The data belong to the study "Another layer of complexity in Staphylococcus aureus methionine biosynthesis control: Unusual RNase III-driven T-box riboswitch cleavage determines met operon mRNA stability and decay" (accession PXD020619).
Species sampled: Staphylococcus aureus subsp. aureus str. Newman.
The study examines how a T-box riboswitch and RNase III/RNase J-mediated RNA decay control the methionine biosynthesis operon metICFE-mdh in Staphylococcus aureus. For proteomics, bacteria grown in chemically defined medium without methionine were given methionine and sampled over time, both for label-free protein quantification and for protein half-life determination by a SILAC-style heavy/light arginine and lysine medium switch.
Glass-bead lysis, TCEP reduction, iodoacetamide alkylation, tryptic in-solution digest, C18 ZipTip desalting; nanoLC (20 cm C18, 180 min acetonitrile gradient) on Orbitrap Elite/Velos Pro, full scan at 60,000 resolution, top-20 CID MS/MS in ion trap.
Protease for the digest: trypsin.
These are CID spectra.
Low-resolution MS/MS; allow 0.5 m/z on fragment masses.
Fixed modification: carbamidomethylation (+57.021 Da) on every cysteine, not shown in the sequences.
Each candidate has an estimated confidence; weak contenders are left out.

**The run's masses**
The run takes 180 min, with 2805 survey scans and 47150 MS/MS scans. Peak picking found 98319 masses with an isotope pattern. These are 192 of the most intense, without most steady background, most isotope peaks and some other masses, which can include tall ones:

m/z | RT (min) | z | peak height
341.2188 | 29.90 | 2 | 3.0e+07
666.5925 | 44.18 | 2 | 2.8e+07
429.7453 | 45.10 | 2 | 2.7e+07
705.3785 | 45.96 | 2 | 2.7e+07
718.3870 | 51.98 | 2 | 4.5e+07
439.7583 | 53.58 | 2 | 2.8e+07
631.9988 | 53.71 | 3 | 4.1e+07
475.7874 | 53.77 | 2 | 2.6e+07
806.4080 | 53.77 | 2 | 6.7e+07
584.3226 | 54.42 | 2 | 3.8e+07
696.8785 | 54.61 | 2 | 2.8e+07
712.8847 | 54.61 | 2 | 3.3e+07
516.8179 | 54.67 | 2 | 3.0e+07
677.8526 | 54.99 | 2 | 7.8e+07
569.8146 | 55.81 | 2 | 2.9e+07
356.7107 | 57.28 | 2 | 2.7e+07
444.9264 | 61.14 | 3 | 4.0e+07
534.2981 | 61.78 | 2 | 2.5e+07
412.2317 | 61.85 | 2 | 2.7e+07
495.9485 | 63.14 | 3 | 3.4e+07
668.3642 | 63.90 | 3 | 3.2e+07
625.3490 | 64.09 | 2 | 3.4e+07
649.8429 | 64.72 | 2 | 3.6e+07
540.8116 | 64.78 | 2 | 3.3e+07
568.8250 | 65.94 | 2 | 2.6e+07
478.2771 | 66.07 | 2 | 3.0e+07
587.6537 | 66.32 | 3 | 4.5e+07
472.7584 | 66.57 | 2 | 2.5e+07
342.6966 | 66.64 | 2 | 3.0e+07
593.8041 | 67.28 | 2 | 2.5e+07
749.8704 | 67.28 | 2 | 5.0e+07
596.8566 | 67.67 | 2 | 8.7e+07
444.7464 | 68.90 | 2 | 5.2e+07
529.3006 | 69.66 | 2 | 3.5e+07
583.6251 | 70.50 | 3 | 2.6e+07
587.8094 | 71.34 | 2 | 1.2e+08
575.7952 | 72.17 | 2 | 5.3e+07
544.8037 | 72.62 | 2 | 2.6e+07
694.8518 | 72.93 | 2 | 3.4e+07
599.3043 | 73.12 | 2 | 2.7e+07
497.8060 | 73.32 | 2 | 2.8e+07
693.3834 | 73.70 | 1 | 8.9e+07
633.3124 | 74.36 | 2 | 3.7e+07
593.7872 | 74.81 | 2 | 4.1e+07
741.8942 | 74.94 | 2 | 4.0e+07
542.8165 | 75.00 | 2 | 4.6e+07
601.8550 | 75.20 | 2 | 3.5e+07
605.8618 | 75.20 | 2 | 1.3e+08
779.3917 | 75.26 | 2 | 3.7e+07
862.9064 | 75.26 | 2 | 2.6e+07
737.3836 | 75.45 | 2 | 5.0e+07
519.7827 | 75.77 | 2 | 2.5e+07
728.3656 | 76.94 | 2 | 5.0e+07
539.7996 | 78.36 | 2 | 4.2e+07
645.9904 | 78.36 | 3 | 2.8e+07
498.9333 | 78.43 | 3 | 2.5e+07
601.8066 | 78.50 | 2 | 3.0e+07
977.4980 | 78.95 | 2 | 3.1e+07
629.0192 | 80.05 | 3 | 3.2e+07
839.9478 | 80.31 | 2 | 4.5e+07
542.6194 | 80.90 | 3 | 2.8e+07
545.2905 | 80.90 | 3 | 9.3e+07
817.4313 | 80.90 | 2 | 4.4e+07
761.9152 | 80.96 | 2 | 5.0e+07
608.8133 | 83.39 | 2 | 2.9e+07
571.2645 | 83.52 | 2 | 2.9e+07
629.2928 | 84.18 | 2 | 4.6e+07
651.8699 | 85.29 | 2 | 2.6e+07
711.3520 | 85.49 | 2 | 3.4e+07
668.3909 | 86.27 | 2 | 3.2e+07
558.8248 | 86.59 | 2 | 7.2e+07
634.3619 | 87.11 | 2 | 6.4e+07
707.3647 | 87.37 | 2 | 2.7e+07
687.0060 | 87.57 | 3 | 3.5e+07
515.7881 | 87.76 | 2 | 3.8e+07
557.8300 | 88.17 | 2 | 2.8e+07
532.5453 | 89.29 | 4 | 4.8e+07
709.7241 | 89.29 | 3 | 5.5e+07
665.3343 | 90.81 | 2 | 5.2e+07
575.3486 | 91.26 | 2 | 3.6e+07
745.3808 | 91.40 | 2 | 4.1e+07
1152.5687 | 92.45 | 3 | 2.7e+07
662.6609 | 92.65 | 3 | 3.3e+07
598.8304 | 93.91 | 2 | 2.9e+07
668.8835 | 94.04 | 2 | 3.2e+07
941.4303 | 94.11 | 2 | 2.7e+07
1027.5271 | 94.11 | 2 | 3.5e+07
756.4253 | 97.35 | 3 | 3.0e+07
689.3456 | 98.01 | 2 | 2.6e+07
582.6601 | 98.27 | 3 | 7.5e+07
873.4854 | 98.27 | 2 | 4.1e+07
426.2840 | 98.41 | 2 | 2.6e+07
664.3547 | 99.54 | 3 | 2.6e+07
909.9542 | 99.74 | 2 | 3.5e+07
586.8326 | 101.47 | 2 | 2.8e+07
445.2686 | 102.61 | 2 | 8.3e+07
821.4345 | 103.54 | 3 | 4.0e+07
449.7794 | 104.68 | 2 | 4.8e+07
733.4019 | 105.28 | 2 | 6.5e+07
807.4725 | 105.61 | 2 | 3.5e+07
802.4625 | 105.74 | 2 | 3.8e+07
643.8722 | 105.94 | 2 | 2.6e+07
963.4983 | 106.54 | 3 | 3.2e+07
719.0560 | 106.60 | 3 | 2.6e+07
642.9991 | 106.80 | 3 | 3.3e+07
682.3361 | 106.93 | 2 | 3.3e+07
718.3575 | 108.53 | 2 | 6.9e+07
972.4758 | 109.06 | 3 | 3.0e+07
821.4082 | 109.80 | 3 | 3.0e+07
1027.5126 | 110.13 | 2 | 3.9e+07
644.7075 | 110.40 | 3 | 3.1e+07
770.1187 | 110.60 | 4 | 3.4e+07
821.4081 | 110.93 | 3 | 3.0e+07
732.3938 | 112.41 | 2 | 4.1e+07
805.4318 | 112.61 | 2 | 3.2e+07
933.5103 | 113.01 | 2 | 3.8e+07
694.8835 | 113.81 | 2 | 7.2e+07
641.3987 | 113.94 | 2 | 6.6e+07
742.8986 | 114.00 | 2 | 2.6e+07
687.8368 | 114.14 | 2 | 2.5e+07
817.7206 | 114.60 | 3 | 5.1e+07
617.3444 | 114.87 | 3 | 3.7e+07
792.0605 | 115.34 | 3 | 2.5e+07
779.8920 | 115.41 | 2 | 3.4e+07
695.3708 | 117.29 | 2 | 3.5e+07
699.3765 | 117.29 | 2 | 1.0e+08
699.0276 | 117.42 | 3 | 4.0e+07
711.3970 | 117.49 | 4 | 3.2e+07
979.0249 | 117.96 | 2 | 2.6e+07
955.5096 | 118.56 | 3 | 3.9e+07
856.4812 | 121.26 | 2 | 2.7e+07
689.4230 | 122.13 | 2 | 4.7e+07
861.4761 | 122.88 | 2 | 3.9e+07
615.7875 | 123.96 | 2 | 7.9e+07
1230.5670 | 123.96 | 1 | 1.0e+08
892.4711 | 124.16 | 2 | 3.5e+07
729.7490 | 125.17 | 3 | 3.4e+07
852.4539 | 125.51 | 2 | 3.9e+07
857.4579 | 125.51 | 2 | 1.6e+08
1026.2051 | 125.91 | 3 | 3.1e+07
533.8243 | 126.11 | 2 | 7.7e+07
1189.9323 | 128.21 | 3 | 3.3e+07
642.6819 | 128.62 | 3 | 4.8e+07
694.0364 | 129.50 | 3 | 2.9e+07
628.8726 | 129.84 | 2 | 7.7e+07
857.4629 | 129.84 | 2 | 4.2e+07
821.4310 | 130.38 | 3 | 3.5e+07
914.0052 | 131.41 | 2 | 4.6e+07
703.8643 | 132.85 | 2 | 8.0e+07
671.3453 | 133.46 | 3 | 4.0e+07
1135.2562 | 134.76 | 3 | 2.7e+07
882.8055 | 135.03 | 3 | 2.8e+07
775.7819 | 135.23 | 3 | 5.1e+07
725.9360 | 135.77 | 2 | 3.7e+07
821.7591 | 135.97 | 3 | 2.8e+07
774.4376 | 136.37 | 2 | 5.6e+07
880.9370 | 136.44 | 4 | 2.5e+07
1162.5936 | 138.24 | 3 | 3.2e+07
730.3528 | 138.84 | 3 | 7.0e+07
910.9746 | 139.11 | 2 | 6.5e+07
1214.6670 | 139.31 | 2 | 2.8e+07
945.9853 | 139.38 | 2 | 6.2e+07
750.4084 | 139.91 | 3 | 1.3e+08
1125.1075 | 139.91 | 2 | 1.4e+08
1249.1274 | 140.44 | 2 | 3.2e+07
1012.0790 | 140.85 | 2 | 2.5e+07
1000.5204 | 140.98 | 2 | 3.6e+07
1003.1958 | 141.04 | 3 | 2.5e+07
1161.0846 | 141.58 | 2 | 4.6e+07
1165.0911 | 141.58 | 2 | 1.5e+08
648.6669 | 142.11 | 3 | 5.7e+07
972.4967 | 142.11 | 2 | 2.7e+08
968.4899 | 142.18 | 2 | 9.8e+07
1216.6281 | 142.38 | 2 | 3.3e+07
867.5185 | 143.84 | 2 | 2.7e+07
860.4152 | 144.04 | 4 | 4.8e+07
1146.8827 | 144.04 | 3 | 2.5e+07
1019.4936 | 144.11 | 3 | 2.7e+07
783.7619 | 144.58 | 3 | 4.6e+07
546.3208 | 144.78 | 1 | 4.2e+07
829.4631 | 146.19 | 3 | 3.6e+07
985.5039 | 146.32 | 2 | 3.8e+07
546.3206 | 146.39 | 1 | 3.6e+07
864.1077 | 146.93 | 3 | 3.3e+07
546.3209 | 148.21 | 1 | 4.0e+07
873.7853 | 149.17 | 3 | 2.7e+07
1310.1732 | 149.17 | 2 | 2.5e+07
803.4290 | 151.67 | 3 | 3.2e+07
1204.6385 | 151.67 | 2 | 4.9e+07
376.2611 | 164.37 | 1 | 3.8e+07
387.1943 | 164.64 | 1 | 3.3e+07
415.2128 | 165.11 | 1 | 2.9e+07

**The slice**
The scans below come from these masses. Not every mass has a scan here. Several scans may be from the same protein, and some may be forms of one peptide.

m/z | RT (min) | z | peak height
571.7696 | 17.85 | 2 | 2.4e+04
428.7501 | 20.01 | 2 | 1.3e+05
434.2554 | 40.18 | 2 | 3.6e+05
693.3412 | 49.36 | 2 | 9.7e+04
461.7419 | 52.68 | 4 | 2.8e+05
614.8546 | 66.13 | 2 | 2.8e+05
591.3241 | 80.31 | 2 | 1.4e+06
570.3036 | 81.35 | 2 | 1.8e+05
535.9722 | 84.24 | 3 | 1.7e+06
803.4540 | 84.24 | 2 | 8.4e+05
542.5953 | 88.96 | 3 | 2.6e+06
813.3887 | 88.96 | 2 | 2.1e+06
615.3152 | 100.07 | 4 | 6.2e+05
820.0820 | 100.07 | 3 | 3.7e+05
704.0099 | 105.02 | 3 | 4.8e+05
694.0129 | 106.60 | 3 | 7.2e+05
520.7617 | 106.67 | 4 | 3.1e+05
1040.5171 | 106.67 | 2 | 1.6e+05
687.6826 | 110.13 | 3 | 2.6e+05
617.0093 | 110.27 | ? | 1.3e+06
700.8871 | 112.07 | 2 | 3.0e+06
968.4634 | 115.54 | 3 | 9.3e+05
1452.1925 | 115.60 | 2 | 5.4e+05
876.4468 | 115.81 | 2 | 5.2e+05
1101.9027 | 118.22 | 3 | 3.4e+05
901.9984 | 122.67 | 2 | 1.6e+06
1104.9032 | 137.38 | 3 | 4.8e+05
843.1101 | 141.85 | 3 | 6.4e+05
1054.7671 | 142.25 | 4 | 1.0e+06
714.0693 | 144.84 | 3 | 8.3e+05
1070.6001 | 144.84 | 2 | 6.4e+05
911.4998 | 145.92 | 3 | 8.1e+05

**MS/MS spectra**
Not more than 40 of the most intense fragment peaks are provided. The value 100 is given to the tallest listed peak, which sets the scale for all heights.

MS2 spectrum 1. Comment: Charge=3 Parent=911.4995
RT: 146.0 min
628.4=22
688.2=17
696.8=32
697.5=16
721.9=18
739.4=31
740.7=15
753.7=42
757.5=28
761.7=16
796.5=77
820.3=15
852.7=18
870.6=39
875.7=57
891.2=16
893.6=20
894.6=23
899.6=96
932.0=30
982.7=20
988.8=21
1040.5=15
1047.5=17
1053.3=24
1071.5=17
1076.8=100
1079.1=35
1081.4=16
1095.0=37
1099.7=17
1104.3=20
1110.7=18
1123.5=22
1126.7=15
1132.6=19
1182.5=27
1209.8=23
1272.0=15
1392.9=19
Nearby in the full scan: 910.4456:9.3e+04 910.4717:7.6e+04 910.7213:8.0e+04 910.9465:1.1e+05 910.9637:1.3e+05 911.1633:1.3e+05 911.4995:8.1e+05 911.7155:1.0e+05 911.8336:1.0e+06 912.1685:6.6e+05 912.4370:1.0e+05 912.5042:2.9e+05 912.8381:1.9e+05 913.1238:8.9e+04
Assignments: y6 = 628.4 | b13-H2O^2 = 688.2 | b13^2 = 696.8 | b14^2 = 753.7 | y7 = 757.5 | y8 = 870.6 | b16^2 = 875.7 | y16^2 = 891.2 | b17^2 = 932.0 | b18^2 = 988.8 | b19^2 = 1053.3 | b21^2 = 1132.6 | b22^2 = 1182.5 | y11-H2O = 1209.8 | b13 = 1392.9
Candidates, best first:
1. DLGSSIENK[+8.0142]DVLIIEDILETGTTLK[+8.0142] (prob. 90%)

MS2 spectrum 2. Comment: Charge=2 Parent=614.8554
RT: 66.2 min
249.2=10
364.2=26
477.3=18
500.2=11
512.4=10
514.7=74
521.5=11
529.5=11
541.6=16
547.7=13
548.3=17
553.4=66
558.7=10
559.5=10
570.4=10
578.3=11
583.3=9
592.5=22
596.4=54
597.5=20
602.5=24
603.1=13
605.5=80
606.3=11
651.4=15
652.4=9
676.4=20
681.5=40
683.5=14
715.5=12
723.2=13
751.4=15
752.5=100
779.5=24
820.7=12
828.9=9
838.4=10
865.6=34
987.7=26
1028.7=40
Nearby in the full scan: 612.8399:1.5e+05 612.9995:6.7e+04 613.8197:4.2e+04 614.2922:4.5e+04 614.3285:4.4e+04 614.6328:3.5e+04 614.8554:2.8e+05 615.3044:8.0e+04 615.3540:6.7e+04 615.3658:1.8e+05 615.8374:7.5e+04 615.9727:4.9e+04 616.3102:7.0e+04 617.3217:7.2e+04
Assignments: b3 = 364.2 | b4 = 477.3 | y9^2 = 514.7 | b5 = 548.3 | y5 = 553.4 | precursor-H2O^2 = 605.5 | b6 = 676.4 | y6 = 681.5 | y7 = 752.5 | y8 = 865.6 | b9 = 987.7 | y9 = 1028.7
Candidates, best first:
1. SLYIAQPTISK[+8.0142] (prob. 99%)

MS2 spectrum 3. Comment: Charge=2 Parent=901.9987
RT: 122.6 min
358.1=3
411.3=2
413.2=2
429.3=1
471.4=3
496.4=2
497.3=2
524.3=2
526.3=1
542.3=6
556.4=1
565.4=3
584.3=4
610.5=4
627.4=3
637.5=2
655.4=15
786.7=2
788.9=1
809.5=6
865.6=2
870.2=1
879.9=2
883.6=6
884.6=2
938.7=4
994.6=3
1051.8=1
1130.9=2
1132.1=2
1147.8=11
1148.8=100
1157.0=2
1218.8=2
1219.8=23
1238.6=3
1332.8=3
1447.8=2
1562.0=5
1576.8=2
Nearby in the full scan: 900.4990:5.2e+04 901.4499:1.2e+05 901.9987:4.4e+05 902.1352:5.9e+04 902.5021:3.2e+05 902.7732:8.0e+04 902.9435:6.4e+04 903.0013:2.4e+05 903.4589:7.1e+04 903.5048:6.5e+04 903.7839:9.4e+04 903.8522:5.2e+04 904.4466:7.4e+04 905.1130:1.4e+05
Assignments: b4 = 471.4 | y5 = 565.4 | b5 = 584.3 | y11^2 = 610.5 | a6 = 627.4 | b6-H2O = 637.5 | b6 = 655.4 | y7 = 809.5 | b8 = 865.6 | y8 = 938.7 | b9 = 994.6 | y10 = 1148.8 | y11 = 1219.8 | b11 = 1238.6 | y12 = 1332.8 | y13 = 1447.8 | b14 = 1562.0
Candidates, best first:
1. ILEDLAPLEDEPIISK[+8.0142] (prob. 99%)

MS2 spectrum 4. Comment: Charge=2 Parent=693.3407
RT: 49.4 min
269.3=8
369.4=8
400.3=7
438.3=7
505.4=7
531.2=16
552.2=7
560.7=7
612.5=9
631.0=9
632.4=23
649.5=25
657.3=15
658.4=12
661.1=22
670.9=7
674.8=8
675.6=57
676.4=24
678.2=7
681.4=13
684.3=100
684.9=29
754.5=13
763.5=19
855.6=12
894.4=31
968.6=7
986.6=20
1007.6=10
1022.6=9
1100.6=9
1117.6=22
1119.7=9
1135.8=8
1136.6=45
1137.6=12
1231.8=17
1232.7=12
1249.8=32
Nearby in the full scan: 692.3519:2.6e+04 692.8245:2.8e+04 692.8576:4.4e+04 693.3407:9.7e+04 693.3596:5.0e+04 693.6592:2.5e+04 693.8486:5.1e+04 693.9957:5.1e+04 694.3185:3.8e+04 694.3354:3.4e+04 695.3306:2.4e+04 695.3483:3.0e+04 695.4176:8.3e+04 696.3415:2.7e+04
Assignments: y2 = 269.3 | y3 = 400.3 | y5 = 632.4 | precursor-H2O^2 = 684.3 | b6 = 754.5 | y6 = 763.5 | b7 = 855.6 | y7 = 894.4 | b8-H2O = 968.6 | b8 = 986.6 | y8 = 1022.6 | b9-NH3 = 1100.6 | b9 = 1117.6 | y9 = 1136.6 | y9+i = 1137.6 | b10 = 1231.8 | b10+i = 1232.7 | y10 = 1249.8
Candidates, best first:
1. K[+8.0142]INQMMTMMNK[+8.0142] (prob. 99%)

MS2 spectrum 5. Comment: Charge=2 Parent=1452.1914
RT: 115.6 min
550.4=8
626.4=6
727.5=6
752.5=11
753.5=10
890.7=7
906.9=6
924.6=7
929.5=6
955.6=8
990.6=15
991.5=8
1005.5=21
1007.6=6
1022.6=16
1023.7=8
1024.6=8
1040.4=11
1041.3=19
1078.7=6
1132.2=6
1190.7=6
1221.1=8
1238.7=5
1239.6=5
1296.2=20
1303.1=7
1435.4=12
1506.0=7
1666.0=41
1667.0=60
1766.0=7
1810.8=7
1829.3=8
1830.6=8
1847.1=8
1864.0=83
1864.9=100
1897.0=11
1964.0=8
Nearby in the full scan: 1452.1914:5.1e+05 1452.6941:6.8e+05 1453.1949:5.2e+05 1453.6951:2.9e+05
Assignments: y4 = 550.4 | b8-H2O = 752.5 | b10-NH3 = 924.6 | y7 = 990.6 | y7+i = 991.5 | b11-H2O = 1022.6 | b11 = 1040.4 | y9 = 1190.7 | b13 = 1238.7 | b13+i = 1239.6 | y14 = 1666.0 | y16-NH3 = 1847.1 | y16 = 1864.0 | y16+i = 1864.9 | b20-NH3 = 1897.0
Candidates, best first:
1. DVVATGVQNGVPTPGFSSSINYYDSYR[+10.0083] (prob. 60%)

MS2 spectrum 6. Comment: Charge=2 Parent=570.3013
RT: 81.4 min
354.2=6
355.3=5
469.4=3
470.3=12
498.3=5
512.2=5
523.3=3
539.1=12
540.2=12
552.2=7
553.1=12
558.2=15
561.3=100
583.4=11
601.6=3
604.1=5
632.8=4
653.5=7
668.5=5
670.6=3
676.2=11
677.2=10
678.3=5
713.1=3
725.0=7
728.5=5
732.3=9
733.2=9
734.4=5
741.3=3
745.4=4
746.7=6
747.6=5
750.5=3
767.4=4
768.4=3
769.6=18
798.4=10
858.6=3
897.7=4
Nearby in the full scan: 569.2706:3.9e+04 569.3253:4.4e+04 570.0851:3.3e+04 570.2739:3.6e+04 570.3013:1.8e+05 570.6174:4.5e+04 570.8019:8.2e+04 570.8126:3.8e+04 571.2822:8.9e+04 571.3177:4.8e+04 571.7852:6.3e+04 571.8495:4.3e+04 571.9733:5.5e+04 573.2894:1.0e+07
Assignments: b3-NH3 = 354.2 | y4 = 470.3 | precursor-H2O^2 = 561.3 | y5 = 583.4 | b5-NH3 = 653.5 | b5 = 670.6 | b6-H2O = 767.4 | y6 = 769.6 | y7 = 897.7
Candidates, best first:
1. QNQWLDSLK[+8.0142] (prob. 99%)

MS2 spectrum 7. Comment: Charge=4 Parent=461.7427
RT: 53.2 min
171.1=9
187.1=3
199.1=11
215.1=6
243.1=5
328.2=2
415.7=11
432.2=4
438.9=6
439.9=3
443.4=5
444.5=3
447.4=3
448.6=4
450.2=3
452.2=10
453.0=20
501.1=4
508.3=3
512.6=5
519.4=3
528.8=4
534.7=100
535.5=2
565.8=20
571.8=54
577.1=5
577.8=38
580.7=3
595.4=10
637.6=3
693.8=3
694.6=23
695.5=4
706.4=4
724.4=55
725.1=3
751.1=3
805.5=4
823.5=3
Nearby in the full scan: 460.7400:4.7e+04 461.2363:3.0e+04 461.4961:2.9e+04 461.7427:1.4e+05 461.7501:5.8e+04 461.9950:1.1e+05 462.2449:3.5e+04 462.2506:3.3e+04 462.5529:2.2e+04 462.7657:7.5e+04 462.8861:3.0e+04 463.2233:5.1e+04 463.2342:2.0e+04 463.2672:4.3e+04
Assignments: y4 = 512.6 | b5 = 571.8 | y14^3 = 577.8 | y10^2 = 637.6 | y11^2 = 694.6 | b12^2 = 724.4 | y12^2 = 751.1
Candidates, best first:
1. LETINLK[+8.0142]PHDYDNQK[+8.0142] (prob. 95%)

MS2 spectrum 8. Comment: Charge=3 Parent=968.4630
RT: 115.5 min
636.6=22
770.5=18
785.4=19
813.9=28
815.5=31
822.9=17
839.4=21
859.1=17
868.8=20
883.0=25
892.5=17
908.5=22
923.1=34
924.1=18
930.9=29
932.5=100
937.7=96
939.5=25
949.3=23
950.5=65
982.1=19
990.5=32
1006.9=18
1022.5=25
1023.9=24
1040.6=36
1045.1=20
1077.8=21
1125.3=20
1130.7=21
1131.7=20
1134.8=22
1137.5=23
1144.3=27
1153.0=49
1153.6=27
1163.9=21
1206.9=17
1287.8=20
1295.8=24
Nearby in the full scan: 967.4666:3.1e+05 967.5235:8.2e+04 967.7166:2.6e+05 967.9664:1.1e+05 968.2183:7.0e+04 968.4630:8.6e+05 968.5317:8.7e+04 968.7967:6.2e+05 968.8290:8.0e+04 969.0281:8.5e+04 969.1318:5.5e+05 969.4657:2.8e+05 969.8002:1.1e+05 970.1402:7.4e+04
Assignments: b8 or b16^2 = 770.5 | b17^2 = 813.9 | y16^2 = 932.5 | y17^2 = 982.1 | y7 = 990.5 | b11 = 1040.6 | b12 = 1137.5 | y24^2 = 1295.8
Candidates, best first:
1. DVVATGVQNGVPTPGFSSSINYYDSYR[+10.0083] (prob. 90%)

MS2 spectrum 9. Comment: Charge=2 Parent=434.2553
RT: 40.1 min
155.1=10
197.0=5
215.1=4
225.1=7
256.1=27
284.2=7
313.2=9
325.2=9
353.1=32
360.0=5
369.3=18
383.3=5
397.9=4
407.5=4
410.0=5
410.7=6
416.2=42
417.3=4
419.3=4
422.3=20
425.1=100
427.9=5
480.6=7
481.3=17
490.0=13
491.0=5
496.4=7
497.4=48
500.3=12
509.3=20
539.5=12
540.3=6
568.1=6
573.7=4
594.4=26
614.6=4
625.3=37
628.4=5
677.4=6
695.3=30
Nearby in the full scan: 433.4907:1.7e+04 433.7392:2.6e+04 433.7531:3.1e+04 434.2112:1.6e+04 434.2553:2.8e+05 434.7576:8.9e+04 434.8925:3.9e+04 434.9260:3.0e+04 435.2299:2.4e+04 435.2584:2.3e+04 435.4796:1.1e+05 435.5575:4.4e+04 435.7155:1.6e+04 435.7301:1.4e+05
Assignments: y1 = 155.1 | a2 = 215.1 | b2-H2O = 225.1 | y2 = 256.1 | y6^2 = 313.2 | b4-H2O = 353.1 | y3 = 369.3 | precursor-H2O^2 = 425.1 | b5-H2O = 481.3 | y4 = 497.4 | b6-H2O = 594.4 | y6 = 625.3 | b7-H2O = 695.3
Candidates, best first:
1. ELGAQLTK[+8.0142] (prob. 99%)

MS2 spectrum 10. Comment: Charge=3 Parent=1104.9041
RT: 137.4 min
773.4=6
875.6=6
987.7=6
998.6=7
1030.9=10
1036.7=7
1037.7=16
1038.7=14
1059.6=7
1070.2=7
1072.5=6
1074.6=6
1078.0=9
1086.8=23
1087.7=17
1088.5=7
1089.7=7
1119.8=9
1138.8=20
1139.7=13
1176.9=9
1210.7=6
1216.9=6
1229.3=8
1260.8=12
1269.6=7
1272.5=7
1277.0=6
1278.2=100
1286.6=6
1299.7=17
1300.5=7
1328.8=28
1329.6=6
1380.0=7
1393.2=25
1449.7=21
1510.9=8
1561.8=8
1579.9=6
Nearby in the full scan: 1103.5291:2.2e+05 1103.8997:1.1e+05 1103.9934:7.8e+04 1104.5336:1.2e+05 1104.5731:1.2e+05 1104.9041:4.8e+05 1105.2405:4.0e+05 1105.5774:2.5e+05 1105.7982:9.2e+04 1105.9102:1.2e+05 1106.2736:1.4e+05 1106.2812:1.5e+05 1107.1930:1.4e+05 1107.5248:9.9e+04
Assignments: y7 = 875.6 | y17^2 = 1059.6 | b21-H2O^2 = 1210.7 | y21^2 = 1278.2 | y22^2 = 1328.8 | y23^2 = 1393.2 | b25^2 or y24^2 = 1449.7 | b27^2 = 1579.9
Candidates, best first:
1. DLSVIETPPENR[+10.0083]FPVQTYVLEQNMSFIK[+8.0142] (prob. 90%)

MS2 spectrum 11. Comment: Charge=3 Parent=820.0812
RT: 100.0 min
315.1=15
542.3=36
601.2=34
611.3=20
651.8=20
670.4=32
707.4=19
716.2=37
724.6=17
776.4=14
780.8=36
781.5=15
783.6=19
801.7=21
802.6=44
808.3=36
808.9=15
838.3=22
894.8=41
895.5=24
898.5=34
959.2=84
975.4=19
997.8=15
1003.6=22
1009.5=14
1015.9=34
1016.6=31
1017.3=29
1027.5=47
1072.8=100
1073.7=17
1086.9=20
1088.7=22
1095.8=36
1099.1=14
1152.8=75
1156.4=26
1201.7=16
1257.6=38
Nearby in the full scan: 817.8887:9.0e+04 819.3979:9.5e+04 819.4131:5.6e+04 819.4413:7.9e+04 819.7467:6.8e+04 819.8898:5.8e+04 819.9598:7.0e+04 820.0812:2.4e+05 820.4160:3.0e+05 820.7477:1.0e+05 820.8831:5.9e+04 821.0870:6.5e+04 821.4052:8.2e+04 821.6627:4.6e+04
Assignments: y2 = 315.1 | y4 = 542.3 | b10^2 = 601.2 | b5 = 611.3 | b11^2 = 651.8 | y5 = 670.4 | b12-H2O^2 = 707.4 | y19^3 = 776.4 | b13^2 = 780.8 | y6 or y13-NH3^2 = 783.6 | b14^2 = 838.3 | b15^2 = 894.8 | y7 = 898.5 | b16^2 = 959.2 | b8 = 975.4 | y8-H2O = 1009.5 | b17^2 = 1015.9 | y8 = 1027.5 | b18^2 = 1072.8 | b9 = 1088.7 | y18^2 = 1095.8 | b19^2 = 1152.8 | y9 = 1156.4 | b10 = 1201.7 | y10 = 1257.6
Candidates, best first:
1. MHNDLK[+8.0142]EVLLTEEDIQNICK[+8.0142] (prob. 99%)

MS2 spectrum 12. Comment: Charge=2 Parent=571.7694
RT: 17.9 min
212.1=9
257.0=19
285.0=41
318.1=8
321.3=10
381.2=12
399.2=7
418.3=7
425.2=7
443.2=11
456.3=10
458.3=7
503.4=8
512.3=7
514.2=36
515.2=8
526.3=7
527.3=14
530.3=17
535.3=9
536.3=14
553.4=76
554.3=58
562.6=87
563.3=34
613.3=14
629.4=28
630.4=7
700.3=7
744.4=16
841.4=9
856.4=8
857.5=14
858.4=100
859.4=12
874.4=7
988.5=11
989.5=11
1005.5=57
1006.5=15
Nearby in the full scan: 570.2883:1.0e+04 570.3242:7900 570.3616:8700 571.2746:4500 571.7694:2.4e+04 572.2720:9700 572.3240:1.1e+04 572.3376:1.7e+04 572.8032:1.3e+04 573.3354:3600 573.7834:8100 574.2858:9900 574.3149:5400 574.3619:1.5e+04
Assignments: b2 = 285.0 | b3-H2O = 381.2 | b3 = 399.2 | y4-H2O = 425.2 | y4 = 443.2 | y9^2 = 503.4 | y5-H2O = 512.3 | b4 = 514.2 | b4+i = 515.2 | y5 = 530.3 | precursor-H2O^2 = 562.6 | b5 = 613.3 | y6 = 629.4 | y6+i = 630.4 | b6 = 700.3 | y7 = 744.4 | y8-NH3 = 841.4 | b8-H2O = 856.4 | y8 = 858.4 | y8+i = 859.4 | b8 = 874.4 | b9 = 988.5 | y9 = 1005.5 | y9+i = 1006.5
Candidates, best first:
1. HFNDVSSSNK[+8.0142] (prob. 99%)

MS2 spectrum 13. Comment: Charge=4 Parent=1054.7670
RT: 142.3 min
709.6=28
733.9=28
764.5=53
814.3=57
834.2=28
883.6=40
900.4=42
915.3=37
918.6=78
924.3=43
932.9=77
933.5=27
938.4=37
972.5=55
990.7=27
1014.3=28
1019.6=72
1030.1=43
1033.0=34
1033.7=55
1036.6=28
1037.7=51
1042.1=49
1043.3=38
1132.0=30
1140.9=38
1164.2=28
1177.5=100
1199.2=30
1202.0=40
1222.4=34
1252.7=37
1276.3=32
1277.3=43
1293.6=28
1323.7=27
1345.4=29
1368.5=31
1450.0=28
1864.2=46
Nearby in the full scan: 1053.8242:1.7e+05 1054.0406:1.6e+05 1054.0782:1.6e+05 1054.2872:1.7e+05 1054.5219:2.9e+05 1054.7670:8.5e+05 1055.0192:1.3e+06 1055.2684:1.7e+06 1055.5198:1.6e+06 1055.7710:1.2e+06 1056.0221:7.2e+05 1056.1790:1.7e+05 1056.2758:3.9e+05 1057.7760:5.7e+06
Assignments: b13^2 = 764.5 | b14^2 = 814.3 | b16^2 = 900.4 | y7 = 990.7 | b19^2 = 1042.1 | b22^2 = 1177.5 | b24^2 = 1276.3 | y10 = 1277.3 | y25^2 = 1345.4
Candidates, best first:
1. NIVTEYQDALR[+10.0083]DVVATGVQNGVPTPGFSSSINYYDSYR[+10.0083] (prob. 60%)

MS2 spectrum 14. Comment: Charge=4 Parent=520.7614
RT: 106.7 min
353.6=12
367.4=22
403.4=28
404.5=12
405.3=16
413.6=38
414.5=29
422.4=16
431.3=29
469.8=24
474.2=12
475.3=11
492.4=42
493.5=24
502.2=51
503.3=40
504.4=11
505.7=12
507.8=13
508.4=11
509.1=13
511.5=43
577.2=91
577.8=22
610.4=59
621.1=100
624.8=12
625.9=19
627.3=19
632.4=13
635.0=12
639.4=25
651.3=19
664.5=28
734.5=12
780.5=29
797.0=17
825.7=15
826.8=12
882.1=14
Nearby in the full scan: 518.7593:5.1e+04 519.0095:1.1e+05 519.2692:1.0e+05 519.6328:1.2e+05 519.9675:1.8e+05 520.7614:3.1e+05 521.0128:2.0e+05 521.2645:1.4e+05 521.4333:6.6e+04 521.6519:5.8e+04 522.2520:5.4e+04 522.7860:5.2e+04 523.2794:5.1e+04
Assignments: nothing assigned
Candidates, best first: none found

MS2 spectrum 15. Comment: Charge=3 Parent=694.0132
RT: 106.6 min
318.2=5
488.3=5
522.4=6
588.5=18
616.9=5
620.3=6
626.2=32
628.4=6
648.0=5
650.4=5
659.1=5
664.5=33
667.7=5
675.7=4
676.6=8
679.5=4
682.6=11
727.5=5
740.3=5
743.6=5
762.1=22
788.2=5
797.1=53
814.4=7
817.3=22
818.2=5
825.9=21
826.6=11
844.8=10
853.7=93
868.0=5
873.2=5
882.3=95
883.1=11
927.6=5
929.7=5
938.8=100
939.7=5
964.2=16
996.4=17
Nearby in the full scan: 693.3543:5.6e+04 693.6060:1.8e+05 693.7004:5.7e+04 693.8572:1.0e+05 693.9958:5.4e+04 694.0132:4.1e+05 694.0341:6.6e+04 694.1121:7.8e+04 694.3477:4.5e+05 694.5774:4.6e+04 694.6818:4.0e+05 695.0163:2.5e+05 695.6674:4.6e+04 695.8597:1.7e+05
Assignments: y3 = 318.2 | y5 = 488.3 | b15^3 = 588.5 | b16^3 = 626.2 | b17^3 = 664.5 | b11^2 = 682.6 | b12^2 = 740.3 | b13^2 = 797.1 | b14^2 = 853.7 | b15^2 = 882.3 | b16^2 = 938.8 | b17^2 = 996.4
Candidates, best first:
1. YLK[+8.0142]DHHFDNVSDIIGLDA (prob. 85%)

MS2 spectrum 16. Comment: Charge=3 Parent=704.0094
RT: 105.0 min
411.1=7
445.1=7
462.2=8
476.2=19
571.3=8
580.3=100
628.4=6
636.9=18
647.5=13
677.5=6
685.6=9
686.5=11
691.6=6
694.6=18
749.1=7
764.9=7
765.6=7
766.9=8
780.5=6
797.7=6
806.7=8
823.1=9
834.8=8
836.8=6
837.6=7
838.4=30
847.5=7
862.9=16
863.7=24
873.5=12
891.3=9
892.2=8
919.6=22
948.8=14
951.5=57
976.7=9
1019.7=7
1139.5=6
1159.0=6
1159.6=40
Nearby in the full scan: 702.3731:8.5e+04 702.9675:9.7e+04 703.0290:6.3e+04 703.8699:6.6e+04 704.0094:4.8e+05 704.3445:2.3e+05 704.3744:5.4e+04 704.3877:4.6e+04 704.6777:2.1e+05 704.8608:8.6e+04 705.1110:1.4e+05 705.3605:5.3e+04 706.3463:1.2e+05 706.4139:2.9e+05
Assignments: b9^2 = 476.2 | b5 = 571.3 | y9^2 = 580.3 | y10^2 = 636.9 | b8 = 838.4 | b9 = 951.5 | y9 = 1159.6
Candidates, best first:
1. GFDHNPGIIPDYEINSWK[+8.0142] (prob. 60%)

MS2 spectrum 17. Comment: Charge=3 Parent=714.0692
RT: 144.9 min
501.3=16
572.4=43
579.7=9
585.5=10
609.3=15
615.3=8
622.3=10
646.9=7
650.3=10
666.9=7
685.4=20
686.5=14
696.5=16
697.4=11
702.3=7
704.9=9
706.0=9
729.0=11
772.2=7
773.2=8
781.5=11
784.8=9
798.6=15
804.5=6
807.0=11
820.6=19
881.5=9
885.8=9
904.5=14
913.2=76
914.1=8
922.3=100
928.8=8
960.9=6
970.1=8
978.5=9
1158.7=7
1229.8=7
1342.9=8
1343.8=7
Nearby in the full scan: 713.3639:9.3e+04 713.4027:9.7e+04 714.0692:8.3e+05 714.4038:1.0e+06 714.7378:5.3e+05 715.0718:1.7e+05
Assignments: y4 = 501.3 | y5 = 572.4 | y12^2 = 666.9 | y6 = 685.4 | y14^2 or y7-NH3 = 781.5 | y7 = 798.6 | b16^2 = 820.6 | y17-H2O^2 = 913.2 | y17^2 = 922.3 | y18^2 or b19^2 = 978.5 | b12 = 1229.8 | b13 = 1342.9 | b13+i = 1343.8
Candidates, best first:
1. ALLPAITETFDGIILANTTR[+10.0083] (prob. 90%)

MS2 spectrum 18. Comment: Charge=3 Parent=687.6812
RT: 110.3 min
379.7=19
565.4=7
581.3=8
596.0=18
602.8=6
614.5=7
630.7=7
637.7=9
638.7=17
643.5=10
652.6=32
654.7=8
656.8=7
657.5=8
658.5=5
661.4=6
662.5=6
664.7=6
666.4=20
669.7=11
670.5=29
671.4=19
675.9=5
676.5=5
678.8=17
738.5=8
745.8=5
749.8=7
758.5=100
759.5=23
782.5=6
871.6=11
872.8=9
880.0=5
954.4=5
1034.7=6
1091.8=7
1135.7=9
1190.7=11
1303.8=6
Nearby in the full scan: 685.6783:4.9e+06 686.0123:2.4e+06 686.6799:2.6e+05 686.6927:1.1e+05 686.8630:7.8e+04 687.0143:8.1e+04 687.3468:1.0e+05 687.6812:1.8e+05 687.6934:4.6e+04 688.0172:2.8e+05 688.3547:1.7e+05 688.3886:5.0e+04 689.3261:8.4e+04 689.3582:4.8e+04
Assignments: y6^2 = 379.7 | b5 = 565.4 | b10^2 = 596.0 | b11-H2O^2 or y5-H2O = 643.5 | b11^2 = 652.6 | y10^2 = 656.8 | y5 = 661.4 | b7 = 749.8 | y6 = 758.5 | y6+i = 759.5 | y7 = 871.6 | y8 = 1034.7 | b10 = 1190.7 | b11 = 1303.8
Candidates, best first:
1. SK[+8.0142]EIVALYDYLPSEMER[+10.0083] (prob. 85%)

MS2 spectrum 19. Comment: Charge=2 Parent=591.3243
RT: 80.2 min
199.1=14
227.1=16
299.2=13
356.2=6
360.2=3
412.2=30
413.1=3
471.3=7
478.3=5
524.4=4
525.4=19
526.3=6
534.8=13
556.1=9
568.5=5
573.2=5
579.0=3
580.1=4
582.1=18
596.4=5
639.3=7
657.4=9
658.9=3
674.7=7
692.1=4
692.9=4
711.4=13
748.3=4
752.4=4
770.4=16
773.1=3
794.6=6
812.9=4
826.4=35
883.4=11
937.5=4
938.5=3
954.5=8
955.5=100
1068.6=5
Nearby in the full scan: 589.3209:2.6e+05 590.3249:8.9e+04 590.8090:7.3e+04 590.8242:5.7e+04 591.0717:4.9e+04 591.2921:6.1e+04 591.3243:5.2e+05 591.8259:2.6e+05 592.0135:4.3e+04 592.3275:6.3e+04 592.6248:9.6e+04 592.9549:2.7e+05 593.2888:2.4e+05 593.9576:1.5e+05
Assignments: a2 = 199.1 | b2 = 227.1 | y2 = 299.2 | b3 = 356.2 | y3 = 412.2 | y3+i = 413.1 | b4 = 471.3 | y8^2 = 478.3 | y4 = 525.4 | y4+i = 526.3 | y9^2 = 534.8 | y5 = 596.4 | b6-H2O = 639.3 | b6 = 657.4 | y6 = 711.4 | b7-H2O = 752.4 | b7 = 770.4 | y7 = 826.4 | b8 = 883.4 | y8-H2O = 937.5 | y8 = 955.5 | y9 = 1068.6
Candidates, best first:
1. LLEDDALINR[+10.0083] (prob. 99%)

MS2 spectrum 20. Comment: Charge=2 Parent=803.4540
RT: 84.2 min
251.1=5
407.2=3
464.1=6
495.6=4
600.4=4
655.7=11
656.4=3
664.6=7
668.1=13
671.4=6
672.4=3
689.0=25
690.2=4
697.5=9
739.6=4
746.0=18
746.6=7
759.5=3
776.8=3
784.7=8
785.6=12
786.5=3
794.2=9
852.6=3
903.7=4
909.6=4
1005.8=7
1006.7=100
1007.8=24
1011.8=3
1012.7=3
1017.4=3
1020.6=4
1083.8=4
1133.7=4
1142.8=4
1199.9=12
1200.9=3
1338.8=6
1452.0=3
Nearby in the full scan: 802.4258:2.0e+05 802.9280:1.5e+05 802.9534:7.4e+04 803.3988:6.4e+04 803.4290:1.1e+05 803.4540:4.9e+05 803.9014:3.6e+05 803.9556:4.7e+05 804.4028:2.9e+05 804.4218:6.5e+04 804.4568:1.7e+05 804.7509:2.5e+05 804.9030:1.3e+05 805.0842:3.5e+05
Assignments: a2 = 251.1 | b3 = 407.2 | b4 = 464.1 | b5 = 600.4 | y12^2 = 664.6 | y6 or b6 = 697.5 | y13^2 = 746.0 | y9 = 1006.7 | y9+i = 1007.8 | y10 = 1142.8 | y11 = 1199.9 | y11+i = 1200.9 | b12 = 1338.8 | b13 = 1452.0
Candidates, best first:
1. DYQGK[+8.0142]PLVCVGILK[+8.0142] (prob. 99%)

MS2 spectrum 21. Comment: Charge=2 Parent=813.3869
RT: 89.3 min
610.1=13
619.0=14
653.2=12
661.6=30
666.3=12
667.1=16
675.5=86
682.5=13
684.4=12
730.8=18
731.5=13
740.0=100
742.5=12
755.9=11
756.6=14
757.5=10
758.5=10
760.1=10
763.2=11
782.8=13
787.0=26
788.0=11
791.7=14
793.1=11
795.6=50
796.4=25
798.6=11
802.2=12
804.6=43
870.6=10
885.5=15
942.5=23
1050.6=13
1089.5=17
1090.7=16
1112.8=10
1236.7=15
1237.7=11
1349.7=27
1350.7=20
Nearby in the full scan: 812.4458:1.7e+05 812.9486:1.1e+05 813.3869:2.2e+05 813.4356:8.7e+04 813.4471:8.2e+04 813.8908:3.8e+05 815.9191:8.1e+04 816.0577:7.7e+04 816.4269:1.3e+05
Assignments: b10^2 = 619.0 | b11^2 = 675.5 | b6 = 684.4 | b12^2 = 740.0 | y12^2 = 755.9 | precursor-H2O^2 = 804.6 | y7 = 942.5 | b9 = 1050.6 | y8 = 1089.5 | b10 = 1236.7 | b10+i = 1237.7 | b11 = 1349.7 | b11+i = 1350.7
Candidates, best first:
1. DK[+8.0142]EGVFHTQWIEE (prob. 99%)

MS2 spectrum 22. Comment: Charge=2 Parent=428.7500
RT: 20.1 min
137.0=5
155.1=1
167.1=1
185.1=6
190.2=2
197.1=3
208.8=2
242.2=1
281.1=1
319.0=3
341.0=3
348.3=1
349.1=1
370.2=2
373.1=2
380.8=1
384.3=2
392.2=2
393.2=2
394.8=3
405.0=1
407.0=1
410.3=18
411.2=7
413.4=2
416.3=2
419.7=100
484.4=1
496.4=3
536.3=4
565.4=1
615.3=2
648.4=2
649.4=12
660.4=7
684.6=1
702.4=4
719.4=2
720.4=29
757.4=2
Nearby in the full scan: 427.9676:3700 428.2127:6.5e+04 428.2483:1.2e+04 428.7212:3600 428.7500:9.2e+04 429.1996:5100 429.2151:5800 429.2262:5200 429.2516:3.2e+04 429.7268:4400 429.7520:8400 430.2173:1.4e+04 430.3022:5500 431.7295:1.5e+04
Assignments: y1-H2O = 137.0 | precursor-H2O^2 = 419.7 | y4 = 536.3 | y5 = 649.4 | y6 = 720.4
Candidates, best first:
1. K[+8.0142]ALYMSK[+8.0142] (prob. 99%)

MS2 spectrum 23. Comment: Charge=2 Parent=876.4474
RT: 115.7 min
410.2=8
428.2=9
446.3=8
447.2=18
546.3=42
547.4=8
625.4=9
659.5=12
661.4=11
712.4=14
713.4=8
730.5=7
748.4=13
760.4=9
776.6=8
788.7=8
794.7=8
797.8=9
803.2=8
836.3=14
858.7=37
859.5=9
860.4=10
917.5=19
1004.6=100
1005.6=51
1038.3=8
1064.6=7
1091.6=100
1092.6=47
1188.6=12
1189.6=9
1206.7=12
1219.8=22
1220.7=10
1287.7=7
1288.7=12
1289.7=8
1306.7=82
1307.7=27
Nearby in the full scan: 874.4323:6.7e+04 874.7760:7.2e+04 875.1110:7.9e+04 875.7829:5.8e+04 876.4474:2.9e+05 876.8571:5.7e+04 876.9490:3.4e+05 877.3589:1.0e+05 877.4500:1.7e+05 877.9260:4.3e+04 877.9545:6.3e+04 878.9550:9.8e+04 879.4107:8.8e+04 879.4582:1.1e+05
Assignments: b5-H2O = 428.2 | b5 = 446.3 | y3 = 447.2 | y4 = 546.3 | y4+i = 547.4 | y5 = 659.5 | b7 = 661.4 | b8-H2O = 730.5 | b8 = 748.4 | y6 = 760.4 | y8 = 1004.6 | y8+i = 1005.6 | y9 = 1091.6 | y9+i = 1092.6 | b12-H2O = 1188.6 | b12 = 1206.7 | y10 = 1219.8 | y10+i = 1220.7 | b13-H2O = 1287.7 | b13-NH3 or y11-H2O = 1288.7 | y11 = 1306.7 | y11+i = 1307.7
Candidates, best first:
1. ASSSISQSPFTIVFDR[+10.0083] (prob. 99%)

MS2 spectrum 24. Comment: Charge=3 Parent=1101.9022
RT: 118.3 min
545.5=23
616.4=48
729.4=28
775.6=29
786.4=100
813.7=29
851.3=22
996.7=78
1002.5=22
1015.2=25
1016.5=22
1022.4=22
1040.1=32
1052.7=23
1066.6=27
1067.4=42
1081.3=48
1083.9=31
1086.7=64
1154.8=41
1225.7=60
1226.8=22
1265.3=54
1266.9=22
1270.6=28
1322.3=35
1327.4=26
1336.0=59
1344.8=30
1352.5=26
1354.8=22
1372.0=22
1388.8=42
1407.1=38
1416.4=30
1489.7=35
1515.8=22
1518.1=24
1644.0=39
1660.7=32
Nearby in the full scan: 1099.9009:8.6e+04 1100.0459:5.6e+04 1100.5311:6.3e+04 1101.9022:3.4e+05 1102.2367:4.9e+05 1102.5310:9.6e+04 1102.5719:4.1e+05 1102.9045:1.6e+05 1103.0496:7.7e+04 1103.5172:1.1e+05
Assignments: y5 = 545.5 | y6 = 616.4 | y7 = 729.4 | b6 = 775.6 | y8 = 786.4 | b14-H2O^2 = 813.7 | b15^2 = 851.3 | y10 = 996.7 | y28^3 = 1015.2 | b18^2 = 1040.1 | b9 = 1086.7 | b20^2 = 1154.8 | y12 = 1225.7 | y12+i = 1226.8 | y24^2 = 1265.3 | y25^2 = 1322.3 | b24-H2O^2 = 1336.0 | b24^2 = 1344.8 | y13 = 1388.8 | y14 = 1489.7 | b13 = 1515.8 | b28^2 = 1518.1 | b14 = 1644.0 | y16 = 1660.7
Candidates, best first:
1. LFTYK[+8.0142]NPTLSQTIQGNTYDNPIGLAAGFDK[+8.0142] (prob. 99%)

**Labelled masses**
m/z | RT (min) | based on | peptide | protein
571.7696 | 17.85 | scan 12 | HFNDVSSSNK[+8.0142] | Isochorismatase family protein (A0A0H3KAV1)
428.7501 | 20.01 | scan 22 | K[+8.0142]ALYMSK[+8.0142] | gnd
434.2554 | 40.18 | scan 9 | ELGAQLTK[+8.0142] | hpt
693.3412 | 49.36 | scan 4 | K[+8.0142]INQMMTMMNK[+8.0142] | SAV1343
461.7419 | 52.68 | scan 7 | LETINLK[+8.0142]PHDYDNQK[+8.0142] | Amino acid permease (A0A0H3KCK4)
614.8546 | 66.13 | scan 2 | SLYIAQPTISK[+8.0142] | Transcriptional regulator LysR family protein (A0A0H3KAH7)
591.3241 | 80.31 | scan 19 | LLEDDALINR[+10.0083] | pyrD
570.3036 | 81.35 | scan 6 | QNQWLDSLK[+8.0142] | mfd
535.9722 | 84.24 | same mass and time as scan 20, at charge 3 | DYQGK[+8.0142]PLVCVGILK[+8.0142] | hpt
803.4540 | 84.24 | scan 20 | DYQGK[+8.0142]PLVCVGILK[+8.0142] | hpt
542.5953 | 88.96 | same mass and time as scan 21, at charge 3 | DK[+8.0142]EGVFHTQWIEE | gnd
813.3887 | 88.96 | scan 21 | DK[+8.0142]EGVFHTQWIEE | gnd
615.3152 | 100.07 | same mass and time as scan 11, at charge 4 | MHNDLK[+8.0142]EVLLTEEDIQNICK[+8.0142] | hpt
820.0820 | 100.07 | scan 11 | MHNDLK[+8.0142]EVLLTEEDIQNICK[+8.0142] | hpt
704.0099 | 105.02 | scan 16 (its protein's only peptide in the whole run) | GFDHNPGIIPDYEINSWK[+8.0142] (uncertain) | Uncharacterized protein (A0A0H3K863), if the peptide is right (rests on one peptide)
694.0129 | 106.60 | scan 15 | YLK[+8.0142]DHHFDNVSDIIGLDA | pyrD
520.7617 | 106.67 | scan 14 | unassigned | -
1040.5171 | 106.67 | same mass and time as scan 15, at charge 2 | YLK[+8.0142]DHHFDNVSDIIGLDA | pyrD
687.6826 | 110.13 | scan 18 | SK[+8.0142]EIVALYDYLPSEMER[+10.0083] | Transcriptional regulator LysR family protein (A0A0H3KAH7)
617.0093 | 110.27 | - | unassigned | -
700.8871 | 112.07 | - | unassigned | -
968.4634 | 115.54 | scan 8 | DVVATGVQNGVPTPGFSSSINYYDSYR[+10.0083] | gnd
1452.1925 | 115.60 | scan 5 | DVVATGVQNGVPTPGFSSSINYYDSYR[+10.0083] (uncertain) | gnd, if the peptide is right
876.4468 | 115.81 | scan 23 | ASSSISQSPFTIVFDR[+10.0083] | Amino acid permease (A0A0H3KCK4)
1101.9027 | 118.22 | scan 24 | LFTYK[+8.0142]NPTLSQTIQGNTYDNPIGLAAGFDK[+8.0142] | pyrD
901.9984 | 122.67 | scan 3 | ILEDLAPLEDEPIISK[+8.0142] | Isochorismatase family protein (A0A0H3KAV1)
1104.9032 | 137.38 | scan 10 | DLSVIETPPENR[+10.0083]FPVQTYVLEQNMSFIK[+8.0142] | mfd
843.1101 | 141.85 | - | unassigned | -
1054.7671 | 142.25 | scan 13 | NIVTEYQDALR[+10.0083]DVVATGVQNGVPTPGFSSSINYYDSYR[+10.0083] (uncertain) | gnd, if the peptide is right
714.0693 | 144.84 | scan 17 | ALLPAITETFDGIILANTTR[+10.0083] | pyrD
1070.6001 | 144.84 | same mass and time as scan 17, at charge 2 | ALLPAITETFDGIILANTTR[+10.0083] | pyrD
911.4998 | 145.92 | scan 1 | DLGSSIENK[+8.0142]DVLIIEDILETGTTLK[+8.0142] | hpt

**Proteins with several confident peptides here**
- Scans 1, 9, 11 and 20: 4 peptides of Hypoxanthine-guanine phosphoribosyltransferase (hpt, P65827). These scans cover residues 1-42 and 84-108 of its 179 residues.
- Scans 2 and 18: 2 peptides of Transcriptional regulator LysR family protein (NWMN_2441, A0A0H3KAH7). These scans cover residues 27-37 and 71-87 of its 295 residues.
- Scans 3 and 12: 2 peptides of Isochorismatase family protein (NWMN_2544, A0A0H3KAV1). These scans cover residues 54-63 and 84-99 of its 186 residues.
- Scans 6 and 10: 2 peptides of Transcription-repair-coupling factor (mfd, Q99WA0). These scans cover residues 790-817 and 1144-1152 of its 1168 residues.
- Scans 7 and 23: 2 peptides of Amino acid permease (NWMN_1245, A0A0H3KCK4). These scans cover residues 268-283 and 470-484 of its 484 residues.
- Scans 8, 21 and 22: 3 peptides of 6-phosphogluconate dehydrogenase, decarboxylating (gnd, P63334). These scans cover residues 322-328, 405-431 and 456-468 of its 468 residues. Scans 5 and 13 may belong here too.
- Scans 15, 17, 19 and 24: 4 peptides of Dihydroorotate dehydrogenase (quinone) (pyrD, A0A0H3KAP8). These scans cover residues 41-70, 107-116, 229-248 and 337-354 of its 354 residues.